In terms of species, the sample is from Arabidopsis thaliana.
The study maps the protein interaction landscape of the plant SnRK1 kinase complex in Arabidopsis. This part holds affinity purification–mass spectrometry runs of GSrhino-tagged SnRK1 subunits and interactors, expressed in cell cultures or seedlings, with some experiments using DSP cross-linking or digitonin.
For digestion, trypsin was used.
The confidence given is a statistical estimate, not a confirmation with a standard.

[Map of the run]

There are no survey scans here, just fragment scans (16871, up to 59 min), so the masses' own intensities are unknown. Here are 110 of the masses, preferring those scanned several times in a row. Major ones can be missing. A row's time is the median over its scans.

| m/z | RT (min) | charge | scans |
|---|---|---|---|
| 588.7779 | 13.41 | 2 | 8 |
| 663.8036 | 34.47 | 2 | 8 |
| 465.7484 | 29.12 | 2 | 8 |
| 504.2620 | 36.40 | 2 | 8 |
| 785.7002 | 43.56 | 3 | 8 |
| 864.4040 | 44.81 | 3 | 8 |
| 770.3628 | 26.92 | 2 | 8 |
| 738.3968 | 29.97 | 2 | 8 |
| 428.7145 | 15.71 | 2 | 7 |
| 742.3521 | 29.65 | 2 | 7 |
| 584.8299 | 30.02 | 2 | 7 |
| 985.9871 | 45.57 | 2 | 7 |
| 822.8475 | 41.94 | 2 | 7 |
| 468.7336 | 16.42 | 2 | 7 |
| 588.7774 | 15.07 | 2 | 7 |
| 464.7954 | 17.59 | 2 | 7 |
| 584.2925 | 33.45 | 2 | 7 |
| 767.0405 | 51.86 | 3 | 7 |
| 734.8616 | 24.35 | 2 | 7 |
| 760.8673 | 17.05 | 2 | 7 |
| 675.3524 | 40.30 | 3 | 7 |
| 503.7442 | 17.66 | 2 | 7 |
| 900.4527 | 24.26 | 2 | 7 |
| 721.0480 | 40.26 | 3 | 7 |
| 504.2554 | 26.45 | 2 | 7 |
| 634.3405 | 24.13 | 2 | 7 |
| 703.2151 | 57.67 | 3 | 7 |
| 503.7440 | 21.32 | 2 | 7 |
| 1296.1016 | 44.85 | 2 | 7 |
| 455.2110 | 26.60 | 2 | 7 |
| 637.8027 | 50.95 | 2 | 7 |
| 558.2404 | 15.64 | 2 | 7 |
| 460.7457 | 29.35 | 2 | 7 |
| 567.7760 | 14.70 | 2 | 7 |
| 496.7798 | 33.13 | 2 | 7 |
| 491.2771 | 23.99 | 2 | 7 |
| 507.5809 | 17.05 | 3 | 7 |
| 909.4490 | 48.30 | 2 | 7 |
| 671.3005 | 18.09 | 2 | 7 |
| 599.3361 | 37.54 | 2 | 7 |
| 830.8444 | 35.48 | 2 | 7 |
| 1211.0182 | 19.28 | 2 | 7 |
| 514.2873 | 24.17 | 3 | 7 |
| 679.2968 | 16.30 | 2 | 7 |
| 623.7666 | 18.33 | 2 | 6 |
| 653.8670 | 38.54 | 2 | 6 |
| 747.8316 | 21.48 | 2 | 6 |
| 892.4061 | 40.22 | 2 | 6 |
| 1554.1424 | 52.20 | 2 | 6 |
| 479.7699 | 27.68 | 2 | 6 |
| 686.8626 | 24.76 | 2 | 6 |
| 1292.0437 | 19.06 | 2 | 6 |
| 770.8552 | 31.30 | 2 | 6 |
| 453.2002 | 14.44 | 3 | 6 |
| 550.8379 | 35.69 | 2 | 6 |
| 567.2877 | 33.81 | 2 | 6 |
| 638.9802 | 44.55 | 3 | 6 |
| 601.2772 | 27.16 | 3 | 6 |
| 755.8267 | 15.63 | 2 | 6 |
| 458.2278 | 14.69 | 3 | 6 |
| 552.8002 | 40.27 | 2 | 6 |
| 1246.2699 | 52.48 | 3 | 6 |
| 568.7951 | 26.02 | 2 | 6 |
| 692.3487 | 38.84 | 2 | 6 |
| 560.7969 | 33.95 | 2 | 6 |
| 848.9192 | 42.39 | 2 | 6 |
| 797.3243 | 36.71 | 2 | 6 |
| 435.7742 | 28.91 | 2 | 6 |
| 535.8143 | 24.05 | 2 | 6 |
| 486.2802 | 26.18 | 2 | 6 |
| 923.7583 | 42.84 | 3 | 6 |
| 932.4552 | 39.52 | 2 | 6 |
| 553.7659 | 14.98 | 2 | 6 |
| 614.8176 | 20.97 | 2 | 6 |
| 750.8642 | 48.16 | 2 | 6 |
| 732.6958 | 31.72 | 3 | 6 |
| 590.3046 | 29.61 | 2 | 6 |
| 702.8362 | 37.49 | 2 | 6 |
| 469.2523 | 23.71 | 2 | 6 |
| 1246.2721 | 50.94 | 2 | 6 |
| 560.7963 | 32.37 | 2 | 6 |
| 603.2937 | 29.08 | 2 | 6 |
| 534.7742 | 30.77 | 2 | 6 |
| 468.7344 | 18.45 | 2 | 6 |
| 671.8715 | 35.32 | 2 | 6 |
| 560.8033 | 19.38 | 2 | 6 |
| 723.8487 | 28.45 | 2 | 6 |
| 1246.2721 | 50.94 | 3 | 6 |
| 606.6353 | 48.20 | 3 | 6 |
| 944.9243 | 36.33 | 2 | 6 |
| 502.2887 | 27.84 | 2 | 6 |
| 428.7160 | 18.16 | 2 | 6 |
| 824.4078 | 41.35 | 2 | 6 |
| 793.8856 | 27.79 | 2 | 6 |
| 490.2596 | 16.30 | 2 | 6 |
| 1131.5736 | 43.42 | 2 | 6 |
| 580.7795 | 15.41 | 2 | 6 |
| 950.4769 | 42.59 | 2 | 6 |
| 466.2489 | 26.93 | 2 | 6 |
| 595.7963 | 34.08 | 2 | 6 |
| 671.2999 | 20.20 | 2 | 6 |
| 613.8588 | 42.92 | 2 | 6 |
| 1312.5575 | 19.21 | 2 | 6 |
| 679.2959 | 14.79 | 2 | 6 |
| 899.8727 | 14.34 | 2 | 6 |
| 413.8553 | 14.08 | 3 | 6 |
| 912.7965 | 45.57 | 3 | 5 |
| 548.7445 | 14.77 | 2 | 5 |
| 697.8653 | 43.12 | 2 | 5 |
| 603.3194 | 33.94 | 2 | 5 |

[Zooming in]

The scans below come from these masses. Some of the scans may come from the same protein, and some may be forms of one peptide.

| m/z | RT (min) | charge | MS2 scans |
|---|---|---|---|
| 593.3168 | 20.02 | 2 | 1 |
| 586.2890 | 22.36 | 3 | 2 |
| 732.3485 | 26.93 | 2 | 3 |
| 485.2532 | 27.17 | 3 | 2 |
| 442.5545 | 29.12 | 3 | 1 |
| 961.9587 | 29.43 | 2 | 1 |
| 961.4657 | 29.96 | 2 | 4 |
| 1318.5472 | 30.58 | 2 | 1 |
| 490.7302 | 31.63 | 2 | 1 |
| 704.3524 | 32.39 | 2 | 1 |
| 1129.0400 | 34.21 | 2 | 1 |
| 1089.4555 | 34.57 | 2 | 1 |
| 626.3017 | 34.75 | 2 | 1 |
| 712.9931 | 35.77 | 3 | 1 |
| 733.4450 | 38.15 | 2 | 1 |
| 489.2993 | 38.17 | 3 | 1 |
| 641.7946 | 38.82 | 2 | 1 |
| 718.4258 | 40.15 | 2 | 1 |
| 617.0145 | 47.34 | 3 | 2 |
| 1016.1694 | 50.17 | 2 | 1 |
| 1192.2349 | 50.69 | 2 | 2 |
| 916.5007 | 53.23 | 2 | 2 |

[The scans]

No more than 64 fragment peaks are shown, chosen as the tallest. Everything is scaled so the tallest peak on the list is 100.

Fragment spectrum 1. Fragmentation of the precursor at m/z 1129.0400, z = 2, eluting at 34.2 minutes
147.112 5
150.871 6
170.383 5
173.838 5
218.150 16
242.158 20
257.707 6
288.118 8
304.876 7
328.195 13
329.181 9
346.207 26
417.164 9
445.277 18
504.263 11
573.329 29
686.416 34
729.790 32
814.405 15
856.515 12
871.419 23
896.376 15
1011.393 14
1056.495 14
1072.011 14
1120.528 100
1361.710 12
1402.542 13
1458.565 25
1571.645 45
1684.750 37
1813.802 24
Shortlist:
* DATEVNHEDFNEGIIQVQAK (confident)
Identified fragments: 147.112 y1, 218.150 y2, 346.207 y3, 445.277 y4, 573.329 y5, 686.416 y6, 856.515 y8, 1361.710 y12, 814.405 y14²⁺, 871.419 y15²⁺, 288.118 b3, 417.164 b4, 896.376 b8, 1011.393 b9, 1458.565 b13, 729.790 b13²⁺, 1571.645 b14, 1684.750 b15, 328.195 y3-H2O, 329.181 y3-NH3, 1120.528 precursor-NH3²⁺

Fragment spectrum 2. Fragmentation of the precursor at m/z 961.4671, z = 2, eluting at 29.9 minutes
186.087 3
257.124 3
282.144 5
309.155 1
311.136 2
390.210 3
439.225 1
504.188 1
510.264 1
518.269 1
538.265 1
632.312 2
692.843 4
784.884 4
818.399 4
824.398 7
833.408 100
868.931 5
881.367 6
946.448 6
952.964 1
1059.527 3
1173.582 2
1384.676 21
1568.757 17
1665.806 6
Shortlist:
* ANAPPSPNNIQWNQSQR (confident)
Identified fragments: 390.210 y3, 518.269 y4, 632.312 y5, 818.399 y6, 946.448 y7, 1059.527 y8, 1173.582 y9, 1384.676 y11, 692.843 y11²⁺, 1568.757 y13, 784.884 y13²⁺, 1665.806 y14, 833.408 y14²⁺, 868.931 y15²⁺, 186.087 b2, 257.124 b3, 538.265 b6, 824.398 y14-H2O²⁺, 510.264 a6, 952.964 precursor-NH3²⁺, 282.144 internal PPS

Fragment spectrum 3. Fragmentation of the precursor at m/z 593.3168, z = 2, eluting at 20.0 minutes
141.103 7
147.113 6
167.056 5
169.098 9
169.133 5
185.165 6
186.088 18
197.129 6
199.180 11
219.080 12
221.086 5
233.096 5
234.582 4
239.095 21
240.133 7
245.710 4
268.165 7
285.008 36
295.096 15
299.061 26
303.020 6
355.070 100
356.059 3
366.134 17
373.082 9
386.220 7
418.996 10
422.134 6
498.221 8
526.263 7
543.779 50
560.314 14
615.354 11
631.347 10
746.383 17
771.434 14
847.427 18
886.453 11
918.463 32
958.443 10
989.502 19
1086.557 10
Shortlist:
* VPAATDASLQGR (confident)
Identified fragments: 560.314 y5, 631.347 y6, 746.383 y7, 847.427 y8, 918.463 y9, 989.502 y10, 1086.557 y11, 543.779 y11²⁺, 197.129 b2, 268.165 b3, 169.133 a2, 240.133 internal PAA

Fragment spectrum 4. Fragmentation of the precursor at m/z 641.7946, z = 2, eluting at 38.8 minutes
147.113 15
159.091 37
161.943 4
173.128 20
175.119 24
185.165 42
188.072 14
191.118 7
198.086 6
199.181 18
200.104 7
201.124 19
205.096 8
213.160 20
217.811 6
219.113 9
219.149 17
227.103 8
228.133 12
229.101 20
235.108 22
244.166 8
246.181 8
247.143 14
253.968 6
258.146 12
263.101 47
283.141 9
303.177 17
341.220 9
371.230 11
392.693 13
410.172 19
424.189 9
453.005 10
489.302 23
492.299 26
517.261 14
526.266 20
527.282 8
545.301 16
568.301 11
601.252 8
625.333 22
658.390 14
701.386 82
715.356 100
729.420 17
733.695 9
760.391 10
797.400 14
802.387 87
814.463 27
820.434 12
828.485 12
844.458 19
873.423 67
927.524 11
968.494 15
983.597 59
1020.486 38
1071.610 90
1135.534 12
Shortlist:
* FDFASPWEQR (confident)
Identified fragments: 175.119 y1, 303.177 y2, 715.356 y5, 802.387 y6, 873.423 y7, 1020.486 y8, 1135.534 y9, 263.101 b2, 410.172 b3, 392.693 y6-H2O²⁺, 235.108 a2, 159.091 imm W

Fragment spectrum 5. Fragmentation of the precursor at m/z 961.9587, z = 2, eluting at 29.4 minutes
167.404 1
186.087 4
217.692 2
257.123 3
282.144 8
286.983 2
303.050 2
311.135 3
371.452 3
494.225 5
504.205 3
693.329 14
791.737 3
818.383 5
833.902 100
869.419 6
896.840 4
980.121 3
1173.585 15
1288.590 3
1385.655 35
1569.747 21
Against scan 2, this peptide measures about 0.98 Da heavier. Shared peaks include that scan's b2, b3, y6 and y9. Moved by the same mass, divided by the ion's charge: that scan's y11 to 1385.655, y11²⁺ to 693.329, y13 to 1569.747, y14²⁺ to 833.902, y15²⁺ to 869.419.
Shortlist:
* ANAPPSPN(deam)NIQWNQSQR (fairly confident)
Identified fragments: 818.383 y6, 1173.585 y9, 1288.590 y10, 1385.655 y11, 693.329 y11²⁺, 1569.747 y13, 833.902 y14²⁺, 869.419 y15²⁺, 186.087 b2, 257.123 b3, 282.144 internal PPS, 494.225 internal PPSPN(deam)

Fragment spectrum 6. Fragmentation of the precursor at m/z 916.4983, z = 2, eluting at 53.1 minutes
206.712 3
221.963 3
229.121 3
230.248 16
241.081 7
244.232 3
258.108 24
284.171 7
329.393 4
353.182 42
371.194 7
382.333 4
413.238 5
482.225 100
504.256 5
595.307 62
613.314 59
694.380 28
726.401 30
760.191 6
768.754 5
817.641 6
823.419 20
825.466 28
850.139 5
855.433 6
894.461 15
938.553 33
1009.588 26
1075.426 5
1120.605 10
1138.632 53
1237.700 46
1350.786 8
Shortlist:
* (pyro)-QIQELVEAIVLPMTHK (confident)
Identified fragments: 284.171 y2, 613.314 y5, 726.401 y6, 825.466 y7, 938.553 y8, 1009.588 y9, 1138.632 y10, 1237.700 y11, 1350.786 y12, 353.182 b3, 482.225 b4, 595.307 b5, 694.380 b6, 823.419 b7, 894.461 b8, 229.121 internal VE, 258.108 internal QE, 371.194 internal IQE, 413.238 internal LVEA

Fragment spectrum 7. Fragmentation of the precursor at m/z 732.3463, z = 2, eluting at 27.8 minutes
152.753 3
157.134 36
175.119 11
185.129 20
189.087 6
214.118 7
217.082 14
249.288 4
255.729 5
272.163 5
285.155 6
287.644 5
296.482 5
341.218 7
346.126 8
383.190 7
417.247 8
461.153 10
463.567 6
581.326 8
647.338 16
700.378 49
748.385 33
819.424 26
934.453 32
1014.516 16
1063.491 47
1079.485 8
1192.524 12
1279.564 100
Shortlist:
* AISEEDATTELER (confident)
Identified fragments: 175.119 y1, 417.247 y3, 647.338 y5, 748.385 y6, 819.424 y7, 934.453 y8, 1063.491 y9, 1192.524 y10, 1279.564 y11, 185.129 b2, 272.163 b3, 383.190 b4-H2O, 157.134 a2, 189.087 internal SE-CO, 217.082 internal SE, 346.126 internal SEE, 461.153 internal SEED

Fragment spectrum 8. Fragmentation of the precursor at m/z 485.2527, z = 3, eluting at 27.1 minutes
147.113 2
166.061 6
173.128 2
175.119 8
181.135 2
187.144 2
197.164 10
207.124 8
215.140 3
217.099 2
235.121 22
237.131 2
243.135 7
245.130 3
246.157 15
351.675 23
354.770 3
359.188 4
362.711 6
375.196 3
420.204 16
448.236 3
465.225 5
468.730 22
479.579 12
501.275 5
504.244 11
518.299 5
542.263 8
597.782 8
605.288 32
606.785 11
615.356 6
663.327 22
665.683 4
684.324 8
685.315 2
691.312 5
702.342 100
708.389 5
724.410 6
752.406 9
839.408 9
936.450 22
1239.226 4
Shortlist:
* KIEFPHPTEEAR (confident)
Identified fragments: 175.119 y1, 246.157 y2, 375.196 y3, 504.244 y4, 605.288 y5, 702.342 y6, 351.675 y6²⁺, 839.408 y7, 420.204 y7²⁺, 936.450 y8, 468.730 y8²⁺, 542.263 y9²⁺, 606.785 y10²⁺, 663.327 y11²⁺, 518.299 b4, 615.356 b5, 752.406 b6, 684.324 y6-H2O, 685.315 y6-NH3, 597.782 y10-H2O²⁺, 501.275 b4-NH3, 724.410 a6, 479.579 precursor-NH3³⁺, 215.140 internal IE-CO, 243.135 internal IE, 245.130 internal FP

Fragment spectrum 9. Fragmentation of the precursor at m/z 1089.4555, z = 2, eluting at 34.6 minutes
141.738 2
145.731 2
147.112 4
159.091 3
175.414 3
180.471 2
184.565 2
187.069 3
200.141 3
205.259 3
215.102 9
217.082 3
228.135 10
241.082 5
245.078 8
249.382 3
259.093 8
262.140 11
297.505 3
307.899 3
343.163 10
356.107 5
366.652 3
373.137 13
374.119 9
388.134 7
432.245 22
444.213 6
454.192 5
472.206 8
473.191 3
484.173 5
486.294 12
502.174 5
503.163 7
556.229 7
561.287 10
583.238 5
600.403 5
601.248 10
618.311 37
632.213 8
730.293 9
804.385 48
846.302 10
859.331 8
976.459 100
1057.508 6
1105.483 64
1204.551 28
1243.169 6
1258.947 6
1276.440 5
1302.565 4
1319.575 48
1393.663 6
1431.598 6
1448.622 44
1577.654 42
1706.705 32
Shortlist:
* GAVDEEEEDVEGDWGEGLDK (confident)
Identified fragments: 147.112 y1, 262.140 y2, 432.245 y4, 561.287 y5, 618.311 y6, 804.385 y7, 1105.483 y10, 1204.551 y11, 1319.575 y12, 1448.622 y13, 1577.654 y14, 1706.705 y15, 228.135 b3, 343.163 b4, 472.206 b5, 601.248 b6, 730.293 b7, 859.331 b8, 1302.565 y12-NH3, 1431.598 y13-NH3, 454.192 b5-H2O, 583.238 b6-H2O, 200.141 a3, 444.213 a5, 215.102 internal VD, 217.082 internal DE-CO, 241.082 internal EE-H2O, 245.078 internal DE, 259.093 internal EE, 356.107 internal DEE-H2O, 374.119 internal DEE, 388.134 internal EEE, 473.191 internal VDEE, 503.163 internal DEEE, 159.091 imm W

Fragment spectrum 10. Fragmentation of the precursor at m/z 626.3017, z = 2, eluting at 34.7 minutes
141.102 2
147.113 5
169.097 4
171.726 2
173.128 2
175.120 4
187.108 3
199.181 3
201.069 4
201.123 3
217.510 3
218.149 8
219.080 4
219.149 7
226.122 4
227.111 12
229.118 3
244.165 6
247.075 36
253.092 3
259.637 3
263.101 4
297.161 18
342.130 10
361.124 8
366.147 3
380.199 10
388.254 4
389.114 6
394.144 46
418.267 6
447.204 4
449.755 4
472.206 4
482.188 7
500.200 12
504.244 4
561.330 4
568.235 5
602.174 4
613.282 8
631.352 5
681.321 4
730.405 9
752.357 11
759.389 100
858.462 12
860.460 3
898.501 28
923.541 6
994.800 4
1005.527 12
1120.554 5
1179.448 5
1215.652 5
Shortlist:
* MDFVPDESAIK (confident)
Identified fragments: 147.113 y1, 418.267 y4, 759.389 y7, 380.199 y7²⁺, 858.462 y8, 1005.527 y9, 1120.554 y10, 247.075 b2, 394.144 b3, 219.080 a2, 366.147 a3, 263.101 internal DF, 342.130 internal PDE, 500.200 internal PDESA, 613.282 internal PDESAI

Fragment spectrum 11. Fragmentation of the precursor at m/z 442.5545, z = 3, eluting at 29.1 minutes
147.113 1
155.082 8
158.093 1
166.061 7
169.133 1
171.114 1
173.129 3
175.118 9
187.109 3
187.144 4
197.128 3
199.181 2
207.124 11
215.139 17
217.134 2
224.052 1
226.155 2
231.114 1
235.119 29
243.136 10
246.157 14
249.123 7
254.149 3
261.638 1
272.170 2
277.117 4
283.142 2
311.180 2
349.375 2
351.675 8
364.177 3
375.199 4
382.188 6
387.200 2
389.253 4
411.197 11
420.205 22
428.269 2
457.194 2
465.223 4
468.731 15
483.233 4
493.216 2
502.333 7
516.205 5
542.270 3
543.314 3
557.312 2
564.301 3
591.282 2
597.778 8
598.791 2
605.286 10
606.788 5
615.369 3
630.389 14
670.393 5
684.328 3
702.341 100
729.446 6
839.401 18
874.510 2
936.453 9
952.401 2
Compared with scan 8, the neutral mass is about 128.09 Da lighter. Recurring here: scan 8's y6, y6²⁺, y7, y7²⁺, y8, y8²⁺, y9²⁺ and y10²⁺.
Shortlist:
* IEFPHPTEEAR (confident)
Identified fragments: 175.118 y1, 246.157 y2, 375.199 y3, 605.286 y5, 702.341 y6, 351.675 y6²⁺, 839.401 y7, 420.205 y7²⁺, 936.453 y8, 468.731 y8²⁺, 542.270 y9²⁺, 606.788 y10²⁺, 243.136 b2, 158.093 y1-NH3, 684.328 y6-H2O, 411.197 y7-H2O²⁺, 597.778 y10-H2O²⁺, 215.139 a2, 207.124 internal PH-CO, 235.119 internal PH, 249.123 internal EF-CO, 277.117 internal EF, 382.188 internal FPH, 457.194 internal PTEE

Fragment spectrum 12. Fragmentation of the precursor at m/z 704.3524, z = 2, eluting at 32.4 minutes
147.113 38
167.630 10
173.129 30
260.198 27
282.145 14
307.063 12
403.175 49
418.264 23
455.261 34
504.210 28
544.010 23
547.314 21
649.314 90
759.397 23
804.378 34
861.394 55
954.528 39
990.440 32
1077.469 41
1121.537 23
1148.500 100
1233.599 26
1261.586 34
Compared with scan 10, this peptide measures about 156.10 Da heavier. Recurring here: scan 10's y1, y4 and y7. Shifted by that mass: scan 10's b2 to 403.175 (b3 here).
Shortlist:
* RMDFVPDESAIK (confident)
Identified fragments: 147.113 y1, 260.198 y2, 418.264 y4, 547.314 y5, 759.397 y7, 403.175 b3, 649.314 b5, 861.394 b7, 990.440 b8, 1077.469 b9, 1148.500 b10, 1261.586 b11, 1233.599 y11-H2O

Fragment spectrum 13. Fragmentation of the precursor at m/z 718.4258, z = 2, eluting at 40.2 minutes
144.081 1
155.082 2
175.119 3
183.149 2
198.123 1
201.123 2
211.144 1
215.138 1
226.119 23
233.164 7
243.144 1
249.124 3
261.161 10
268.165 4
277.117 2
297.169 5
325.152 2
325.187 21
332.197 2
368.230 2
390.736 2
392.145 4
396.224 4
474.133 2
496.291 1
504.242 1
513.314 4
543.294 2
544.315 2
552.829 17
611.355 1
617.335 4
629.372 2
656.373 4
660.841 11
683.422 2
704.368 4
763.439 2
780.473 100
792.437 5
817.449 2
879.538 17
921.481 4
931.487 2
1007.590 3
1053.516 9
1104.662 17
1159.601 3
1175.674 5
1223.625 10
Shortlist:
* LFAPQVPVAPLQR (confident)
Identified fragments: 175.119 y1, 513.314 y4, 683.422 y6, 780.473 y7, 390.736 y7²⁺, 879.538 y8, 1007.590 y9, 1104.662 y10, 552.829 y10²⁺, 1175.674 y11, 261.161 b2, 332.197 b3, 656.373 b6, 496.291 y4-NH3, 763.439 y7-NH3, 544.315 y10-NH3²⁺, 233.164 a2, 183.149 internal PL-CO, 198.123 internal PQ-CO, 211.144 internal PL, 226.119 internal PQ, 268.165 internal PVA, 325.187 internal PQV, 396.224 internal APQV

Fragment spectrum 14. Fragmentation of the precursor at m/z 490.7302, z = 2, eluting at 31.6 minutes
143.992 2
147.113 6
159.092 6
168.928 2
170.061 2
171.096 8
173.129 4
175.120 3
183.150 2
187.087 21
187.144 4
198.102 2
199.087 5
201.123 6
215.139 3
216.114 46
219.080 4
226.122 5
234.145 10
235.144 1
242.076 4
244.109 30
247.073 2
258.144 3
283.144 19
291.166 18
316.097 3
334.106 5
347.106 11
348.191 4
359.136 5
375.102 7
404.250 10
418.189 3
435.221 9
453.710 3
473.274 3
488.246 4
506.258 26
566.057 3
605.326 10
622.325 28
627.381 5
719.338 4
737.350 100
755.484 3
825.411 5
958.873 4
Shortlist:
* GWDMSLGSK (confident)
Identified fragments: 147.113 y1, 234.145 y2, 291.166 y3, 404.250 y4, 622.325 y6, 737.350 y7, 244.109 b2, 359.136 b3, 473.274 y5-H2O, 719.338 y7-H2O, 453.710 y8-NH3²⁺, 216.114 a2, 173.129 internal SL-CO, 201.123 internal SL, 219.080 internal MS, 247.073 internal DM, 258.144 internal SLG, 316.097 internal DMS-H2O, 334.106 internal DMS, 159.092 imm W

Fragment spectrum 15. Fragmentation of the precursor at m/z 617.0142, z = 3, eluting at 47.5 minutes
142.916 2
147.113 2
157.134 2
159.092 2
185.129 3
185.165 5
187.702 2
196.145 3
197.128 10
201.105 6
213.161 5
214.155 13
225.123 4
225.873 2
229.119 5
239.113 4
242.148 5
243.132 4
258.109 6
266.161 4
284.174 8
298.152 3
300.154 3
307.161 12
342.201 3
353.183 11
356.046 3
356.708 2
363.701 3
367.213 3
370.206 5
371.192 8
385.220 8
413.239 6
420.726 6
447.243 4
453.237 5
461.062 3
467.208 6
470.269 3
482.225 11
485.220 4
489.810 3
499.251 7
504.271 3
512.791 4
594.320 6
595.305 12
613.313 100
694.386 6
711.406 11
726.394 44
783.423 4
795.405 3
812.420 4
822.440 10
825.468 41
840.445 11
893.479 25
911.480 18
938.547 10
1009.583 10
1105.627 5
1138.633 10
Against scan 6, the neutral mass is about 17.04 Da heavier. The peaks in common include scan 6's y2, y5, y6, y7, y8, y9 and y10. Shifted by that mass: that scan's b4 to 499.251, b6 to 711.406, b7 to 840.445, b8 to 911.480.
Shortlist:
* QIQELVEAIVLPMTHK (confident)
Identified fragments: 147.113 y1, 284.174 y2, 385.220 y3, 613.313 y5, 307.161 y5²⁺, 726.394 y6, 363.701 y6²⁺, 825.468 y7, 413.239 y7²⁺, 938.547 y8, 1009.583 y9, 1138.633 y10, 242.148 b2, 370.206 b3, 499.251 b4, 711.406 b6, 840.445 b7, 911.480 b8, 266.161 y2-H2O, 367.213 y3-H2O, 298.152 y5-H2O²⁺, 225.123 b2-NH3, 353.183 b3-NH3, 482.225 b4-NH3, 594.320 b5-H2O, 595.305 b5-NH3, 694.386 b6-NH3, 822.440 b7-H2O, 893.479 b8-H2O, 1105.627 b10-H2O, 214.155 a2, 157.134 internal AI-CO, 185.129 internal AI, 185.165 internal LV-CO, 213.161 internal LV, 229.119 internal VE, 239.113 internal TH, 243.132 internal EL, 258.109 internal QE, 300.154 internal VEA, 342.201 internal ELV, 371.192 internal IQE, 467.208 internal PMTH

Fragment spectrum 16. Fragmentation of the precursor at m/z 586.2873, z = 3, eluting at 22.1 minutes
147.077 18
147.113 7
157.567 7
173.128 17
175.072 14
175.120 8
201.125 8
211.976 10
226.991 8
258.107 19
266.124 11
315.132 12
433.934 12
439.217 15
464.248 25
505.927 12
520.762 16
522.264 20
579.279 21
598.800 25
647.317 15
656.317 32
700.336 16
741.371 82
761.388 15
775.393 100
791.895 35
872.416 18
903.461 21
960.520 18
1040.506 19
Shortlist:
* SSTGLDGVHQPVTESSR (confident)
Identified fragments: 175.120 y1, 579.279 y5, 775.393 y7, 903.461 y8, 1040.506 y9, 520.762 y9²⁺, 598.800 y11²⁺, 656.317 y12²⁺, 741.371 y14²⁺, 791.895 y15²⁺, 175.072 b2, 647.317 y12-H2O²⁺, 258.107 b3-H2O, 315.132 b4-H2O, 147.077 a2, 173.128 internal VT-CO, 201.125 internal VT, 266.124 internal HQ

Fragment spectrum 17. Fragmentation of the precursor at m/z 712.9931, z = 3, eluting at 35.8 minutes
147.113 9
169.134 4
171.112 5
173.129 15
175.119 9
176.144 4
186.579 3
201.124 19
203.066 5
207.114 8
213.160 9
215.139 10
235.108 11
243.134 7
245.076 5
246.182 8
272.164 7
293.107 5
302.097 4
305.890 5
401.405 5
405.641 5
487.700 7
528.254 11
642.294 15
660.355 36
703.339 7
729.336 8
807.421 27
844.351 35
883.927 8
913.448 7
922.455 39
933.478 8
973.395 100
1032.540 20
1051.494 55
Shortlist:
* REGNANSDEIEDFGEDIVK (confident)
Identified fragments: 147.113 y1, 246.182 y2, 660.355 y6, 807.421 y7, 922.455 y8, 1051.494 y9, 528.254 b5, 642.294 b6, 729.336 b7, 844.351 b8, 973.395 b9, 203.066 internal SD, 213.160 internal IV, 215.139 internal EI-CO, 243.134 internal EI, 245.076 internal DE, 302.097 internal GED

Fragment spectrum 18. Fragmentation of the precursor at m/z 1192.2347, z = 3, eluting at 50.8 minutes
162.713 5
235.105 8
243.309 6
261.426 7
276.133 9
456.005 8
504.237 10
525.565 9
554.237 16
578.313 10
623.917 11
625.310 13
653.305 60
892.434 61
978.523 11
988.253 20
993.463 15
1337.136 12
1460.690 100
Shortlist: unassigned

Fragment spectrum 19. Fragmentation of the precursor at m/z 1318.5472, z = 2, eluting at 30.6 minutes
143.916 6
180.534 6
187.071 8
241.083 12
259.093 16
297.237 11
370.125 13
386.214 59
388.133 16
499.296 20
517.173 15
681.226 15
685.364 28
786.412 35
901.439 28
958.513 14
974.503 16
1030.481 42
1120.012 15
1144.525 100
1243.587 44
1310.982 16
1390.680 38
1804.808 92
Shortlist:
* EEEEEGEGGGGGEFVNEDTGEIGGPR (confident)
Identified fragments: 386.214 y4, 499.296 y5, 685.364 y7, 786.412 y8, 901.439 y9, 1030.481 y10, 1144.525 y11, 1243.587 y12, 1390.680 y13, 1804.808 y19, 259.093 b2, 388.133 b3, 517.173 b4, 241.083 b2-H2O, 370.125 b3-H2O, 187.071 internal EG

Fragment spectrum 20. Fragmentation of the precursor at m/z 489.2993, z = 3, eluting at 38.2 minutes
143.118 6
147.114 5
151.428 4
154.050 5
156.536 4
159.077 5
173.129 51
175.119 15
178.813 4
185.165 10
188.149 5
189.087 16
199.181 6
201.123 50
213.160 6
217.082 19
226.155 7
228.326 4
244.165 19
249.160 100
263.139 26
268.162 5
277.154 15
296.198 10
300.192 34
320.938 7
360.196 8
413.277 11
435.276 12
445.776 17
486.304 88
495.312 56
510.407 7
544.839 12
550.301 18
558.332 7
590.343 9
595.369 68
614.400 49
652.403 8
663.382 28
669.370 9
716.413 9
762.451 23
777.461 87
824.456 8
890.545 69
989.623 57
Shortlist:
* YITVVLYKPLTR (confident)
Identified fragments: 175.119 y1, 486.304 y4, 614.400 y5, 777.461 y6, 890.545 y7, 445.776 y7²⁺, 989.623 y8, 495.312 y8²⁺, 544.839 y9²⁺, 595.369 y10²⁺, 277.154 b2, 360.196 b3-H2O, 558.332 b5-H2O, 249.160 a2, 173.129 internal TV-CO, 185.165 internal VL-CO, 201.123 internal TV, 213.160 internal VL, 226.155 internal KP, 300.192 internal TVV, 413.277 internal ITVV

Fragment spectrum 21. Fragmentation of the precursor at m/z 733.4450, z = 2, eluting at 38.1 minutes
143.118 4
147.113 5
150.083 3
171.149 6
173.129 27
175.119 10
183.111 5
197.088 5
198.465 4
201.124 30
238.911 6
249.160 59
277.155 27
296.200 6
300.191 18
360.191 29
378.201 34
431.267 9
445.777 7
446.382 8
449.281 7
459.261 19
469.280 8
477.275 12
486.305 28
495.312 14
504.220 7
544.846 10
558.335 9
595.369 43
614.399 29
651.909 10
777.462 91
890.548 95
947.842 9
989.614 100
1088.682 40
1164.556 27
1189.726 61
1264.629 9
Same neutral mass as scan 20, at another charge and at about the same time. Recurring here: that scan's y5, y6, y7, y7²⁺, y8, y8²⁺, y9²⁺ and y10²⁺.
Shortlist:
* YITVVLYKPLTR (confident)
Identified fragments: 175.119 y1, 486.305 y4, 614.399 y5, 777.462 y6, 890.548 y7, 445.777 y7²⁺, 989.614 y8, 495.312 y8²⁺, 1088.682 y9, 544.846 y9²⁺, 1189.726 y10, 595.369 y10²⁺, 651.909 y11²⁺, 277.155 b2, 378.201 b3, 477.275 b4, 469.280 y4-NH3, 360.191 b3-H2O, 459.261 b4-H2O, 558.335 b5-H2O, 249.160 a2, 173.129 internal TV-CO, 201.124 internal TV, 300.191 internal TVV

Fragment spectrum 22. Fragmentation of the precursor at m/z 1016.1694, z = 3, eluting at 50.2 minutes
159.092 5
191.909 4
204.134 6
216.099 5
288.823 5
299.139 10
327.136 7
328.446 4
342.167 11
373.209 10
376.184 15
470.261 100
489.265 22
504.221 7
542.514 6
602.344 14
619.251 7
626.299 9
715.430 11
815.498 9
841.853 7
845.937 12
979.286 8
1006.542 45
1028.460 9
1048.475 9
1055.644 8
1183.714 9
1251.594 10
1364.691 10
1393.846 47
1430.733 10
Shortlist:
* KPADIDENAPAEIIMNFFETDTIPPEK as its M+1 isotope (tentative)
Identified fragments: 373.209 y3, 470.261 y4, 1251.594 b12, 626.299 b12²⁺, 1364.691 b13, 376.184 b7-H2O²⁺

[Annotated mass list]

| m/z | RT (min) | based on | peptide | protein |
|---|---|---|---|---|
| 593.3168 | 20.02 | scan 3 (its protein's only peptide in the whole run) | VPAATDASLQGR | ARF2 (rests on one peptide) |
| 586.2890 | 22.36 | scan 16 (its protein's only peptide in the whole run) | SSTGLDGVHQPVTESSR | Ubiquitin-like domain-containing protein (A0A5S9Y728) (rests on one peptide) |
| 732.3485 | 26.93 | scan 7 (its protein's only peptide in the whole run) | AISEEDATTELER | hypothetical protein (A0A7G2F6V5) (rests on one peptide) |
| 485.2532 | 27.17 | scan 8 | KIEFPHPTEEAR | RPT5A (or a close relative) |
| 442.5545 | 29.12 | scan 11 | IEFPHPTEEAR | RPT5A (or a close relative) |
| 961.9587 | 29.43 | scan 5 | ANAPPSPN(deam)NIQWNQSQR | a variant or close relative of KINB1 |
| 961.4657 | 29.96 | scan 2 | ANAPPSPNNIQWNQSQR | a variant or close relative of KINB1 |
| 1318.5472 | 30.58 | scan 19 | EEEEEGEGGGGGEFVNEDTGEIGGPR | Succinate dehydrogenase assembly factor 4, mitochondrial (Q9FJX4) |
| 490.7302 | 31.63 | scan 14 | GWDMSLGSK | URT1 |
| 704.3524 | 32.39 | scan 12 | RMDFVPDESAIK | RPS17A (or a close relative) |
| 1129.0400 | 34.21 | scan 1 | DATEVNHEDFNEGIIQVQAK | RPT5A (or a close relative) |
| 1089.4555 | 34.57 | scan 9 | GAVDEEEEDVEGDWGEGLDK | At2g21390 |
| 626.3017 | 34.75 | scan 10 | MDFVPDESAIK | RPS17A (or a close relative) |
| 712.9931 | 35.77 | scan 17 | REGNANSDEIEDFGEDIVK | URT1 |
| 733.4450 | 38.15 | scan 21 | YITVVLYKPLTR | KINB1 |
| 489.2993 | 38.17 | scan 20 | YITVVLYKPLTR | KINB1 |
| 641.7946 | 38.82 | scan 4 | FDFASPWEQR | NAD9 |
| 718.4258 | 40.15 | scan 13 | LFAPQVPVAPLQR | KINB1 |
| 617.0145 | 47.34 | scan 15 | QIQELVEAIVLPMTHK | RPT5A (or a close relative) |
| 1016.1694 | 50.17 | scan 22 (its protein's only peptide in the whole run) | KPADIDENAPAEIIMNFFETDTIPPEK as its M+1 isotope (uncertain) | Dentin sialophosphoprotein-like protein (Q9M1S4), if the peptide is right (rests on one peptide) |
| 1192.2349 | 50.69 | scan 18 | unknown | - |
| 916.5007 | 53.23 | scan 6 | (pyro)-QIQELVEAIVLPMTHK | RPT5A (or a close relative) |

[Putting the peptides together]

- Scans 1, 6, 8, 11 and 15: 4 peptides of 26S proteasome regulatory subunit 6A homolog A (RPT5A, Q9SEI2). These scans cover residues 179-194, 336-347 and 396-415 of its 424 residues. Each could also come from a close relative.
- Scans 2, 5, 13, 20 and 21: 3 peptides of SNF1-related protein kinase regulatory subunit beta-1 (KINB1, Q84VQ1) or of its close relatives.
- Scans 10 and 12: 2 peptides of Small ribosomal subunit protein eS17z (RPS17A, P49205). These scans cover residues 81-92 of its 141 residues. Each could also come from a close relative.
- Scans 14 and 17: 2 peptides of UTP:RNA uridylyltransferase 1 (URT1, O64642). These scans cover residues 251-259 and 358-376 of its 764 residues.